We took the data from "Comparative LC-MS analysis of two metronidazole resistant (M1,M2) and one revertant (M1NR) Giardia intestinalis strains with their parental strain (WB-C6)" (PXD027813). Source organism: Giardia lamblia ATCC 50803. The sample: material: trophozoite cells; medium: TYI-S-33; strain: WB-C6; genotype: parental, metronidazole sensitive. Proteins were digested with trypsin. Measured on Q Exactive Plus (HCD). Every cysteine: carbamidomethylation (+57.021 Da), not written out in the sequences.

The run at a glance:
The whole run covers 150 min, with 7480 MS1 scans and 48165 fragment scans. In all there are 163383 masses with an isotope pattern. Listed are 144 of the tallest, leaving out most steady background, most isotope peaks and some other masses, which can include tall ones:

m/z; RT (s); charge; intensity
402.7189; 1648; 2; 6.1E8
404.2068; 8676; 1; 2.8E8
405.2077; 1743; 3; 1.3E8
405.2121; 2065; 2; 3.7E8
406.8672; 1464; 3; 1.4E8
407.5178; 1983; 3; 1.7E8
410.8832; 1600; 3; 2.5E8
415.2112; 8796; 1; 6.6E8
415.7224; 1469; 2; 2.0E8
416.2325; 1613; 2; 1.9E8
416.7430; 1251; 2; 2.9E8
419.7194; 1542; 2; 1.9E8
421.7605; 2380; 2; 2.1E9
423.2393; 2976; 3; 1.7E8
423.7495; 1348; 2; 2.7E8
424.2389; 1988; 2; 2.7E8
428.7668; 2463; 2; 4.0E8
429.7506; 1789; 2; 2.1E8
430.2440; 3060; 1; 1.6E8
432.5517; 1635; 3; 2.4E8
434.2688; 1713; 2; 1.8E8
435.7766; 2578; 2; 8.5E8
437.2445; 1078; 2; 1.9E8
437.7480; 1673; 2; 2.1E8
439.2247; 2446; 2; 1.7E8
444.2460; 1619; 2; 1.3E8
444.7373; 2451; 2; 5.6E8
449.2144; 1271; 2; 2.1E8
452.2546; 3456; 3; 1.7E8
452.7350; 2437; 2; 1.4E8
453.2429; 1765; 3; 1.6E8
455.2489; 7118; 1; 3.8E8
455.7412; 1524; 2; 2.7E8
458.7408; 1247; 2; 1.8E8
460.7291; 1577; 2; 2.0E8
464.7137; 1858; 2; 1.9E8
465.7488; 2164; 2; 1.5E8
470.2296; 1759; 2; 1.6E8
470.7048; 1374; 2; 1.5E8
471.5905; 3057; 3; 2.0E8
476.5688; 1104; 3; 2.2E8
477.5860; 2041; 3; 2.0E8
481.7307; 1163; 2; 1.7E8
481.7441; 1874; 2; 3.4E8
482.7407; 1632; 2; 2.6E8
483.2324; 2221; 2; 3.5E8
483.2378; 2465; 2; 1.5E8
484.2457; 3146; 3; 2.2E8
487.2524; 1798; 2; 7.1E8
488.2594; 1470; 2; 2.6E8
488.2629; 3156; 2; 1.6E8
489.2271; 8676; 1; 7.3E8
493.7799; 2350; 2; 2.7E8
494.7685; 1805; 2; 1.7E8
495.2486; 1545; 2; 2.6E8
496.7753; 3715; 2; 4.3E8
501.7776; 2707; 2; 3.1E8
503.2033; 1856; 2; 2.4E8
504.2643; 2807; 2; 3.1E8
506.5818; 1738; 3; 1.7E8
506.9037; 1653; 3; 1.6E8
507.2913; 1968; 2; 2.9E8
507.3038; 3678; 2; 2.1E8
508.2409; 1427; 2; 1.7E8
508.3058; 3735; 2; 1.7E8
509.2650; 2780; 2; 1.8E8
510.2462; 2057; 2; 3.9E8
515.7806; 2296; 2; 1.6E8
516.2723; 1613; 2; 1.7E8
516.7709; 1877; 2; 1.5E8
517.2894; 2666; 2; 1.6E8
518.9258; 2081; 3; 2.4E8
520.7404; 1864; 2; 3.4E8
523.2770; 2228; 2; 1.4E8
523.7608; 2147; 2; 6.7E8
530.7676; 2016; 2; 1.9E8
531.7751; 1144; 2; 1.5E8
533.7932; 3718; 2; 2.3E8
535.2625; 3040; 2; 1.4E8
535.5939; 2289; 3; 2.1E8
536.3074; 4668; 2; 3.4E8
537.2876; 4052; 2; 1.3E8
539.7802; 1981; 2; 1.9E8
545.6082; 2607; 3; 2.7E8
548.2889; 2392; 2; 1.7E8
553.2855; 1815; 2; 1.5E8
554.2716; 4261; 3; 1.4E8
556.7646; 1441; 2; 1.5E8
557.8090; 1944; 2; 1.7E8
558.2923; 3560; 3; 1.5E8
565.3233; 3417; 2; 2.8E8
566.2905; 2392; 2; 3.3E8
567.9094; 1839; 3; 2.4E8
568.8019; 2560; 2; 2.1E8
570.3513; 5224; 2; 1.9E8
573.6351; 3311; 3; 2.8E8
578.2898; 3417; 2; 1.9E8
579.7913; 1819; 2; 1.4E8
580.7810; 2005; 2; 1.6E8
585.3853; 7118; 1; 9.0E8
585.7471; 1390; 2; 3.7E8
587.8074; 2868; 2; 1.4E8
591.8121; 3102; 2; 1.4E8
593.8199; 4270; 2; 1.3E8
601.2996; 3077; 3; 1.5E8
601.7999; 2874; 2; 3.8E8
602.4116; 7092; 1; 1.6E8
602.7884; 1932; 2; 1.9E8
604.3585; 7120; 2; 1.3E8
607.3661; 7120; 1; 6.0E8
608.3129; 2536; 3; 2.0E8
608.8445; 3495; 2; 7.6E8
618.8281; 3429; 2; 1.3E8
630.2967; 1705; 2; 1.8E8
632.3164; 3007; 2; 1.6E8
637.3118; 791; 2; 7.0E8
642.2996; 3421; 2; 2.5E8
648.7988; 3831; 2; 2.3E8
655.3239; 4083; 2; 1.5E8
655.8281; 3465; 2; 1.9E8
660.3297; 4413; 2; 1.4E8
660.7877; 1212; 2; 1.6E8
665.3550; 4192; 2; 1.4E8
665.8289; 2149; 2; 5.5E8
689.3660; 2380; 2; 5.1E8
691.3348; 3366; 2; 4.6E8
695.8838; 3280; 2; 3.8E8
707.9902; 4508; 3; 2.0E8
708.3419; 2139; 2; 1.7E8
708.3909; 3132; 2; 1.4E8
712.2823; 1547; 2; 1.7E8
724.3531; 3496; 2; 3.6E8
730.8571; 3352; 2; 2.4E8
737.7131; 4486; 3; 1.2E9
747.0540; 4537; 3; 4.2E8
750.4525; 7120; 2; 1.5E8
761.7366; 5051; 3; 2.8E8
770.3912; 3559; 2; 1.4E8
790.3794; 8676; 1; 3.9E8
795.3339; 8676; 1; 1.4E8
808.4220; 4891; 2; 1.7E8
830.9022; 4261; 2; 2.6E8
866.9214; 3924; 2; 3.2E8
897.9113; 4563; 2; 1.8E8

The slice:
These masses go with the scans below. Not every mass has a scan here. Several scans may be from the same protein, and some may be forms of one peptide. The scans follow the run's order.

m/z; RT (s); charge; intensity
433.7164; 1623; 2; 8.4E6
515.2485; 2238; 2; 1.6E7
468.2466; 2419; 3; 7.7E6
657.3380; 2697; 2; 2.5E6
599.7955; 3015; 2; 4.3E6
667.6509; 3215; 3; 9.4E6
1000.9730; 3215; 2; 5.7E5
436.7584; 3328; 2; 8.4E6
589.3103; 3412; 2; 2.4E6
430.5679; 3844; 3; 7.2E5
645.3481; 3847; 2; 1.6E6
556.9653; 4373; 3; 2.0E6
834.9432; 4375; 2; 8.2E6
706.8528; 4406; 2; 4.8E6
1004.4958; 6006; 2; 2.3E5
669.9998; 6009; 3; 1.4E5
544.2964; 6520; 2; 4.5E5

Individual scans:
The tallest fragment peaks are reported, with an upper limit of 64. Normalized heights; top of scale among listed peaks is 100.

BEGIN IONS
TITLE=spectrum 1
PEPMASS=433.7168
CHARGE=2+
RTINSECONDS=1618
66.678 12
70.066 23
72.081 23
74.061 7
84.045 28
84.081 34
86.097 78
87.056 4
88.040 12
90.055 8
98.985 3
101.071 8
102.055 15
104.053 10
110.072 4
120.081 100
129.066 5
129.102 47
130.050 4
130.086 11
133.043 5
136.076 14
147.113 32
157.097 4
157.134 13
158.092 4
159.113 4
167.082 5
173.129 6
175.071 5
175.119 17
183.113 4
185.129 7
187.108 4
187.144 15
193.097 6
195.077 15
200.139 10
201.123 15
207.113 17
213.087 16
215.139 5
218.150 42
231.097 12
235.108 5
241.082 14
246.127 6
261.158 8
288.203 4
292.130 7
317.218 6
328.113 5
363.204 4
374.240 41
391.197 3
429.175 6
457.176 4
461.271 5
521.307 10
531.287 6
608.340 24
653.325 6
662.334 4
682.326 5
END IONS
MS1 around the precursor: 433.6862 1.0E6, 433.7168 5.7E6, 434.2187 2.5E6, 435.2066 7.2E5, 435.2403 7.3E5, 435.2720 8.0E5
What it could be:
1. EESFGVAK - high
Peak annotations:
Imm-V	72.081
Imm-E-H2O	84.045
Imm-K-NH3	84.081
a1	102.055
Imm-F	120.081
y1-H2O	129.102
y1-NH3	130.086
y1	147.113
internal-GV	157.097
y2-H2O	200.139
y2-NH3	201.123
internal-SF-CO	207.113
y2	218.150
a2	231.097
internal-SF	235.108
b2-H2O	241.082
y5^2+	261.158
internal-SFG	292.130
y3	317.218
b3-H2O	328.113
y4	374.240
internal-SFGV	391.197
y5	521.307
y6	608.340

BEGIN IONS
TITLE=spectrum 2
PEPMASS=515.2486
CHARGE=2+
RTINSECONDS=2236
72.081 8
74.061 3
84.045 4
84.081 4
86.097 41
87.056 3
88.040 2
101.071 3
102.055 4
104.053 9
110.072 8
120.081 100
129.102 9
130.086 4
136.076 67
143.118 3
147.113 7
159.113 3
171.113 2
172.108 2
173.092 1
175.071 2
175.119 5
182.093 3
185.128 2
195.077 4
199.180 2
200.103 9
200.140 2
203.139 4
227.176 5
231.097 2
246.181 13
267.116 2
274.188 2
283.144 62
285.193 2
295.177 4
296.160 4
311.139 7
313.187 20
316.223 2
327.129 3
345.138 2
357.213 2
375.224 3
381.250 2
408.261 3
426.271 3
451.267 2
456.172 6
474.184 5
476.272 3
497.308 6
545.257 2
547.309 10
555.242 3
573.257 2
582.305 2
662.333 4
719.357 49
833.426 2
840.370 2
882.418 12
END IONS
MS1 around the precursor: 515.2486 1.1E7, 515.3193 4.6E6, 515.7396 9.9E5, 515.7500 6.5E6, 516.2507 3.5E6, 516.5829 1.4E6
What it could be:
1. FYGDATEVK - high
Peak annotations:
Imm-V	72.081
Imm-T	74.061
Imm-E-H2O	84.045
Imm-K-NH3	84.081
Imm-D	88.040
Imm-E	102.055
Imm-F	120.081
y1-H2O	129.102
y1-NH3	130.086
Imm-Y	136.076
y1	147.113
internal-AT	173.092
internal-TE	231.097
y2	246.181
a2	283.144
b2	311.139
internal-GDAT	345.138
y3-H2O	357.213
y3	375.224
y4	476.272
y5	547.309
y6	662.333
y7	719.357
y8	882.418

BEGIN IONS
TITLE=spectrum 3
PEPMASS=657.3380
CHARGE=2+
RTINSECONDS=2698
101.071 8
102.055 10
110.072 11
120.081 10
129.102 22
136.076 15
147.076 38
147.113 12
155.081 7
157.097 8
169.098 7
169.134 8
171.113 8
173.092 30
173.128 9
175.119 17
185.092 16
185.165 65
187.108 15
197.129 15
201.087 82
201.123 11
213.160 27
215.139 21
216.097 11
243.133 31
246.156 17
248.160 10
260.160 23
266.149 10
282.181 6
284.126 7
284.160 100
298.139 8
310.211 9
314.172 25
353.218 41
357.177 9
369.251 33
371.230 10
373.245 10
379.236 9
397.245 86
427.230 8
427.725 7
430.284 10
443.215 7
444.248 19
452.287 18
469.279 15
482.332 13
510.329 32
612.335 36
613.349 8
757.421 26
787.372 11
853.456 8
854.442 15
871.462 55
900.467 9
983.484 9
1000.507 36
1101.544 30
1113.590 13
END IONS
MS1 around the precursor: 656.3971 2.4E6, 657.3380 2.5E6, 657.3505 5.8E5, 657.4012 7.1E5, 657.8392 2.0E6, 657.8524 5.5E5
What it could be:
1. AELENTPEAIAR - high
Peak annotations:
Imm-E	102.055
a2	173.092
y1	175.119
b2	201.087
y2	246.156
internal-PEA	298.139
b3	314.172
internal-LEN	357.177
y8-H2O^2+	427.230
y8-NH3^2+	427.725
b4	443.215
y7	757.421
y8-H2O	853.456
y8-NH3	854.442
y8	871.462
y9-NH3	983.484
y9	1000.507
y10	1113.590

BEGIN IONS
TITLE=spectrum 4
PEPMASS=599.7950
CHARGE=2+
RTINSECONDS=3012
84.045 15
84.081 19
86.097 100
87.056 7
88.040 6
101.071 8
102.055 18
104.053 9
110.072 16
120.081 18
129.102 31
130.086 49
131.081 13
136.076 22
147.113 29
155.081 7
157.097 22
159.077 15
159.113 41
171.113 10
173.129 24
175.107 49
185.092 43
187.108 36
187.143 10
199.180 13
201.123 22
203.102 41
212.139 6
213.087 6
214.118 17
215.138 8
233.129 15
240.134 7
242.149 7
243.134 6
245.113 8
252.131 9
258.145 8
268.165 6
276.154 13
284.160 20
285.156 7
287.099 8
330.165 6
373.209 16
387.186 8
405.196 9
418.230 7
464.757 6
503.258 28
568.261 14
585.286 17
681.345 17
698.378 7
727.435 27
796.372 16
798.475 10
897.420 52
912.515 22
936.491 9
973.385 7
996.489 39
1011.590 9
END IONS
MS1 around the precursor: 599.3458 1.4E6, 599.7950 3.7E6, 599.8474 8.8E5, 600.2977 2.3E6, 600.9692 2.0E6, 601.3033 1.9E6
What it could be:
1. TTVTDLYEEK - high
Peak annotations:
Imm-E-H2O	84.045
Imm-K-NH3	84.081
Imm-L/I	86.097
Imm-D	88.040
Imm-E	102.055
y1-H2O	129.102
y1-NH3	130.086
Imm-Y	136.076
y1	147.113
internal-TV-CO	173.129
a2	175.107
b2-H2O	185.092
internal-TV	201.123
b2	203.102
y2-H2O	258.145
y2	276.154
b3-H2O	284.160
internal-TDL	330.165
y3-H2O	387.186
y3	405.196
y4	568.261
y5	681.345
y6	796.372
y7	897.420
y8	996.489

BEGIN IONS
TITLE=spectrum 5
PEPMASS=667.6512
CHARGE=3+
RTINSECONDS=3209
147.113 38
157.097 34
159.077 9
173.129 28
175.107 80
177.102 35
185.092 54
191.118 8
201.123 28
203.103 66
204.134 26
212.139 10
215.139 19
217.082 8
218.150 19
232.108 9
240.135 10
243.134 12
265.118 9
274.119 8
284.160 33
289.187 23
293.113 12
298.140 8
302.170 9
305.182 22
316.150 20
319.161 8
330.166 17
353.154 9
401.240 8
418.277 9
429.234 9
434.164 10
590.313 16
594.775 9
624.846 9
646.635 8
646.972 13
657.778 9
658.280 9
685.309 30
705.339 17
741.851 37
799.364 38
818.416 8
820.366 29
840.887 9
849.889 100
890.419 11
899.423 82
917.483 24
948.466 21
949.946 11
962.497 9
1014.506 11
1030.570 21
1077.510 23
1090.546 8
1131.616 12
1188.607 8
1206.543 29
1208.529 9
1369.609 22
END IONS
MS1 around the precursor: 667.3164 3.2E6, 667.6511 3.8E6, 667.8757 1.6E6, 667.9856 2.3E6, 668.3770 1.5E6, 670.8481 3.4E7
What it could be:
1. TTVTDLYEEKDDATEAAK with an M+1 precursor - high
Peak annotations:
y1	147.113
a2	175.107
b2-H2O	185.092
y2-NH3	201.123
b2	203.103
internal-TD	217.082
y2	218.150
internal-YE-CO	265.118
b3-H2O	284.160
y3	289.187
internal-YE	293.113
internal-VTD-H2O	298.140
b3	302.170
internal-VTD	316.150
internal-TDL	330.166
internal-VTDL	429.234
y6	590.313
y11-H2O^2+	594.775
y12^2+	685.309
y7	705.339
y13^2+	741.851
y14^2+	799.364
y8	820.366
y15-H2O^2+	840.887
y15^2+	849.889
y16-H2O^2+	890.419
y16^2+	899.423
y9	948.466
y17^2+	949.946
y10	1077.510
y11	1206.543
y12	1369.609

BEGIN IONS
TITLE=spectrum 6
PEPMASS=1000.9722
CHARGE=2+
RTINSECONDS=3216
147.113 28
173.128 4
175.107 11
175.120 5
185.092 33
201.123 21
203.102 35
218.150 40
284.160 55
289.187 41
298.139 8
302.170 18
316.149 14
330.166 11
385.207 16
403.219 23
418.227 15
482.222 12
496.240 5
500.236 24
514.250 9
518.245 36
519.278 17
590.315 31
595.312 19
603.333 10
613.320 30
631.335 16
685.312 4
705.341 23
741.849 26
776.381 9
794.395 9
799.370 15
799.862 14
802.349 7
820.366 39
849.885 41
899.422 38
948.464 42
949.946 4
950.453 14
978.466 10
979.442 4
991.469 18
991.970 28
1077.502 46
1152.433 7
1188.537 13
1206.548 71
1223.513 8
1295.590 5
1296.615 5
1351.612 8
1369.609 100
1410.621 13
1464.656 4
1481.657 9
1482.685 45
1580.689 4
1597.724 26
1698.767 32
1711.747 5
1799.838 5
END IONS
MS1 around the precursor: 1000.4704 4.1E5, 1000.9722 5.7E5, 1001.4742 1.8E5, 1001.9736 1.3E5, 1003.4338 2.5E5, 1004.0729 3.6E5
What it could be:
1. TTVTDLYEEKDDATEAAK with an M+1 precursor - high
Peak annotations:
y1	147.113
a2	175.107
b2-H2O	185.092
y2-NH3	201.123
b2	203.102
y2	218.150
b3-H2O	284.160
y3	289.187
internal-VTD-H2O	298.139
b3	302.170
internal-VTD	316.149
internal-TDL	330.166
b4-H2O	385.207
b4	403.219
y4	418.227
b5-H2O	500.236
b5	518.245
y5	519.278
y6	590.315
a6	603.333
b6-H2O	613.320
b6	631.335
y12^2+	685.312
y7	705.341
y13^2+	741.849
b7-H2O	776.381
b7	794.395
y14^2+	799.370
y8-H2O	802.349
y8	820.366
y15^2+	849.885
y16^2+	899.422
y9	948.464
y17^2+	949.946
y17^2+ isotope	950.453
prec-H2O^2+	991.469
prec-NH3^2+	991.970
y10	1077.502
y11-H2O	1188.537
y11	1206.548
b11	1295.590
y12-H2O	1351.612
y12	1369.609
b12	1410.621
b13-NH3	1464.656
b13	1481.657
y13	1482.685
y14-NH3	1580.689
y14	1597.724
y15	1698.767
b15	1711.747

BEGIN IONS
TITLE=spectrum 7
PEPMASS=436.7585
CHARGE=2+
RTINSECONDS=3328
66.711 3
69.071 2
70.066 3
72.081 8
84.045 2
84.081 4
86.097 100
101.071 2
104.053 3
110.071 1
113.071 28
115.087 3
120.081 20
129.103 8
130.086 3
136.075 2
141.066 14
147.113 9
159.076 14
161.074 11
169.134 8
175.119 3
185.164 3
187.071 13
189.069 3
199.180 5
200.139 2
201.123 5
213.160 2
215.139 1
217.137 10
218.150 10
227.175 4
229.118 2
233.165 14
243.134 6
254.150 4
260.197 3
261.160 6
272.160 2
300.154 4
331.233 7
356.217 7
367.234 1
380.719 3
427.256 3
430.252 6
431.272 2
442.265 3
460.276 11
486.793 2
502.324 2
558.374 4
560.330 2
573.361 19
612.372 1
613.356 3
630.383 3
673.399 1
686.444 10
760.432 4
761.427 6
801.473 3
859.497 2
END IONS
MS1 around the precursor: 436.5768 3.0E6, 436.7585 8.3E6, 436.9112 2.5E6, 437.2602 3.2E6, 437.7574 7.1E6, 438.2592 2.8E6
What it could be:
1. ADILEIAK - high
Peak annotations:
Imm-E-H2O	84.045
Imm-K-NH3	84.081
Imm-L/I	86.097
y1-H2O	129.103
y1-NH3	130.086
y1	147.113
a2	159.076
b2	187.071
internal-IL-CO	199.180
y2-H2O	200.139
y2-NH3	201.123
internal-LE-CO	215.139
y2	218.150
internal-IL	227.175
internal-DI	229.118
internal-LE	243.134
a3	272.160
b3	300.154
y3	331.233
internal-ILE	356.217
internal-LEIA	427.256
y4-H2O	442.265
y4	460.276
y5	573.361
y6	686.444
y7	801.473

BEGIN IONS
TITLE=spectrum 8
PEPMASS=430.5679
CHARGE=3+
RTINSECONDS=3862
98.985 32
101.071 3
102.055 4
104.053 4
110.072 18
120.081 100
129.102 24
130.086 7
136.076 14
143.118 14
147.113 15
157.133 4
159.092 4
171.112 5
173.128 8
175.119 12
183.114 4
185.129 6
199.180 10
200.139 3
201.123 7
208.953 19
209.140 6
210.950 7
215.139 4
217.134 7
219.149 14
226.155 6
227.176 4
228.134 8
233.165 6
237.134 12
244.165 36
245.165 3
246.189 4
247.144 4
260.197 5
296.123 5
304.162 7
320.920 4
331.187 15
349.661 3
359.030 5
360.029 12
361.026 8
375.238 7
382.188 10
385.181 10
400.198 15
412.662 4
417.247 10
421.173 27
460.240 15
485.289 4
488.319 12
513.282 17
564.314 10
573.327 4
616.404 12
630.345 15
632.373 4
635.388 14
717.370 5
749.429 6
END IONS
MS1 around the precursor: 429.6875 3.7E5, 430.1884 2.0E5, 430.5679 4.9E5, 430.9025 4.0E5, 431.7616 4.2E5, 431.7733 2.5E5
What it could be:
1. HVYLFGISEPK - high
Peak annotations:
Imm-E	102.055
Imm-H	110.072
Imm-F	120.081
y1-H2O	129.102
y1-NH3	130.086
Imm-Y	136.076
internal-GI-CO	143.118
y1	147.113
internal-GI	171.112
internal-IS-CO	173.128
internal-IS-H2O	183.114
internal-IS	201.123
a2	209.140
y2-H2O	226.155
b2	237.134
y2	244.165
b3-H2O	382.188
b3	400.198
y4	460.240
a4	485.289
b4	513.282
y5	573.327
y6	630.345
b6	717.370

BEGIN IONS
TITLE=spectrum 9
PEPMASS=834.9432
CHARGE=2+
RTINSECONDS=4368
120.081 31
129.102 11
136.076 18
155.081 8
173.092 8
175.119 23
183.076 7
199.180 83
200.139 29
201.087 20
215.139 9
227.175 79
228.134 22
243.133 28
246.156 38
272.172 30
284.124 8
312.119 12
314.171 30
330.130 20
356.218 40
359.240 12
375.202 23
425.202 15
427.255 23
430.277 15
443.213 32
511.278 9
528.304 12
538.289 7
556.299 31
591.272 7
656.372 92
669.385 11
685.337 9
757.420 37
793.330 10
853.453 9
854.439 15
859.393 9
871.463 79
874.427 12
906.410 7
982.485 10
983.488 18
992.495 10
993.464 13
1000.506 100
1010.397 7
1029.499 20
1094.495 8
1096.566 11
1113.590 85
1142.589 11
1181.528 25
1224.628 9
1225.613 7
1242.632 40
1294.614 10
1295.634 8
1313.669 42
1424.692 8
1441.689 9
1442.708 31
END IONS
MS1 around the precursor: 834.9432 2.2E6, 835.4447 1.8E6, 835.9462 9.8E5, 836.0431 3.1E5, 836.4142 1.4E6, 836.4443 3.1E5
Compared with scan 3, this peptide measures about 355.21 Da heavier. Recurring here: that scan's y1, y2, y7, y8, y9 and y10. Moved by the same mass: that scan's b2 to 556.299 (b5 here), b3 to 669.385 (b6 here).
What it could be:
1. LLEAELENTPEAIAR - high
Peak annotations:
internal-EA-CO	173.092
y1	175.119
internal-EA-H2O	183.076
a2	199.180
internal-EA	201.087
internal-LE-CO	215.139
b2	227.175
internal-LE	243.133
y2	246.156
internal-EAE-H2O	312.119
internal-LEA	314.171
internal-EAE	330.130
b3	356.218
y3	359.240
b4	427.255
y4	430.277
internal-LEAE	443.213
a5	528.304
b5-H2O	538.289
b5	556.299
y6	656.372
b6	669.385
y7	757.420
y8-H2O	853.453
y8-NH3	854.439
y8	871.463
y9-NH3	983.488
y9	1000.506
y10-NH3	1096.566
y10	1113.590
y11-H2O	1224.628
y11-NH3	1225.613
y11	1242.632
y12	1313.669
y13-H2O	1424.692
y13	1442.708

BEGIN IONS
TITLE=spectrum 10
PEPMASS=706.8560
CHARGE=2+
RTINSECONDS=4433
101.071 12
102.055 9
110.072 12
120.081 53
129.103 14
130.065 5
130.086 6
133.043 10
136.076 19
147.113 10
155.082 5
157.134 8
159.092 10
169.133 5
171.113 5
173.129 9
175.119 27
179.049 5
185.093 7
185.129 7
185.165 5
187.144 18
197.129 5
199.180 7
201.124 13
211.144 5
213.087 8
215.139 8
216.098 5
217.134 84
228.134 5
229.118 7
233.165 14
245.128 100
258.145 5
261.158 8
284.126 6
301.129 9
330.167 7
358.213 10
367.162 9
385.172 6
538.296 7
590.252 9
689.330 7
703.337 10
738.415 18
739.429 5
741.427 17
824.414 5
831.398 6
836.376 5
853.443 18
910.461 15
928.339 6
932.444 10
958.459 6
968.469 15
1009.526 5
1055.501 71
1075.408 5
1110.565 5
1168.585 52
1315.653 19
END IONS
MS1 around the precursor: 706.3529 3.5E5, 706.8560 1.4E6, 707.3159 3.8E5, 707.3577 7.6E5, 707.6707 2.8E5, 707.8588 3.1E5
What it could be:
1. PFISDDSLTYVR - high
Peak annotations:
Imm-F	120.081
Imm-Y	136.076
internal-IS-CO	173.129
y1	175.119
internal-LT-CO	187.144
internal-LT-H2O	197.129
internal-IS	201.124
internal-LT	215.139
a2	217.134
internal-FI-CO	233.165
b2	245.128
internal-FI	261.158
b3	358.213
y4	538.296
y6	738.415
y7	853.443
b9-H2O	958.459
y8	968.469
y9	1055.501
y10	1168.585
y11	1315.653

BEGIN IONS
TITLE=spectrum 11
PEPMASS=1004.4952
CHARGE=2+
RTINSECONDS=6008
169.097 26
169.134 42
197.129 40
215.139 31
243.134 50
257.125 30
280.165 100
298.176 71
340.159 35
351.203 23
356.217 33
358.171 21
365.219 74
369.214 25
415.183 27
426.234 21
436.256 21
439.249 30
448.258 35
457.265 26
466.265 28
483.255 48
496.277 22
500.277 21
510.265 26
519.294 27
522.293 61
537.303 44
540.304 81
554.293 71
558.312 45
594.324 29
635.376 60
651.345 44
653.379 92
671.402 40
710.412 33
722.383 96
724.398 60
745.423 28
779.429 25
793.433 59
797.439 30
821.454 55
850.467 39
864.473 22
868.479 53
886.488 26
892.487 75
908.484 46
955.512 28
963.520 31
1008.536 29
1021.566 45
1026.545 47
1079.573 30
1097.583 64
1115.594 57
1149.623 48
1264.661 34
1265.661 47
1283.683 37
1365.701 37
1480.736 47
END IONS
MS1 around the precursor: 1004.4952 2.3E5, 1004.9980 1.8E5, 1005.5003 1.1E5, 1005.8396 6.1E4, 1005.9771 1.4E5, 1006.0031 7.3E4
What it could be:
1. LGEDLDTDGALYTDILAGR - fairly high
Peak annotations:
b4	415.183
b5-H2O	510.265
y7	745.423
y8	908.484
y9	1021.566
y11	1149.623
y12	1264.661
y12 isotope	1265.661
y13	1365.701
y14	1480.736

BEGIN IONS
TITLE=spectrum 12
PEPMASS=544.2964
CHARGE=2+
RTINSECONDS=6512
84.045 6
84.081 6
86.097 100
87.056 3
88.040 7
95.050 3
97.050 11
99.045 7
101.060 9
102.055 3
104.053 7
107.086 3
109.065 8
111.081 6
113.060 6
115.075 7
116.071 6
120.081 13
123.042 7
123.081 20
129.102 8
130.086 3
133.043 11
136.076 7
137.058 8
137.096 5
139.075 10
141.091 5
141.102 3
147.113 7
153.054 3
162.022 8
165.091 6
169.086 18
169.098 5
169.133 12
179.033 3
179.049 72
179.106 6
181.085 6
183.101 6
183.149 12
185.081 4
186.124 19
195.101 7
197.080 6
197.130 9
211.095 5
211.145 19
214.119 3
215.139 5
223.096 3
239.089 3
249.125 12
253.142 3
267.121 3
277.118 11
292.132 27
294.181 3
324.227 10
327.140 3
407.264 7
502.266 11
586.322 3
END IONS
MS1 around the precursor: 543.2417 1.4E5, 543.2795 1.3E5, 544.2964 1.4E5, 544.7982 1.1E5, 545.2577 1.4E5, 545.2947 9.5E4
What it could be:
1. EFLPVPIIC - fairly high
Peak annotations:
Imm-E-H2O	84.045
Imm-L/I	86.097
a1	102.055
Imm-F	120.081
Imm-C(cam)	133.043
y1	179.049
a2	249.125
b2	277.118
y2	292.132
internal-PVP	294.181
internal-PII	324.227
internal-LPVP	407.264
y4	502.266
b5	586.322

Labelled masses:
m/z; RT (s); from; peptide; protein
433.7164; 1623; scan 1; EESFGVAK; ATP/GTP binding protein (A8B588)
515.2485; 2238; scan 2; FYGDATEVK; ATP/GTP binding protein (A8B588)
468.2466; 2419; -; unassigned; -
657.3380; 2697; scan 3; AELENTPEAIAR; ATP/GTP binding protein (A8B588)
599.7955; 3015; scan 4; TTVTDLYEEK; ATP/GTP binding protein (A8B588)
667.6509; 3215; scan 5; TTVTDLYEEKDDATEAAK with an M+1 precursor; ATP/GTP binding protein (A8B588)
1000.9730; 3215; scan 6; TTVTDLYEEKDDATEAAK with an M+1 precursor; ATP/GTP binding protein (A8B588)
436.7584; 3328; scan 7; ADILEIAK; ATP/GTP binding protein (A8B588)
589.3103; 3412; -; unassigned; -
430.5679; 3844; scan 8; HVYLFGISEPK; ATP/GTP binding protein (A8B588)
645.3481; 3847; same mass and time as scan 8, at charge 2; HVYLFGISEPK; ATP/GTP binding protein (A8B588)
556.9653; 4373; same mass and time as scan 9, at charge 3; LLEAELENTPEAIAR; ATP/GTP binding protein (A8B588)
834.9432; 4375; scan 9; LLEAELENTPEAIAR; ATP/GTP binding protein (A8B588)
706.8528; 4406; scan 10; PFISDDSLTYVR; ATP/GTP binding protein (A8B588)
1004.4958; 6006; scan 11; LGEDLDTDGALYTDILAGR; ATP/GTP binding protein (A8B588)
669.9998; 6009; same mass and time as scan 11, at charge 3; LGEDLDTDGALYTDILAGR; ATP/GTP binding protein (A8B588)
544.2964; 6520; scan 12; EFLPVPIIC; ATP/GTP binding protein (A8B588)

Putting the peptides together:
- Scans 1, 2, 3, 4, 5, 6, 7, 8, 9, 10, 11 and 12: 11 peptides of ATP/GTP binding protein (GL50803_0010370, A8B588). These scans cover residues 17-28, 73-102, 107-115, 151-158, 227-244, 259-266, 329-337 and 402-416 of its 453 residues.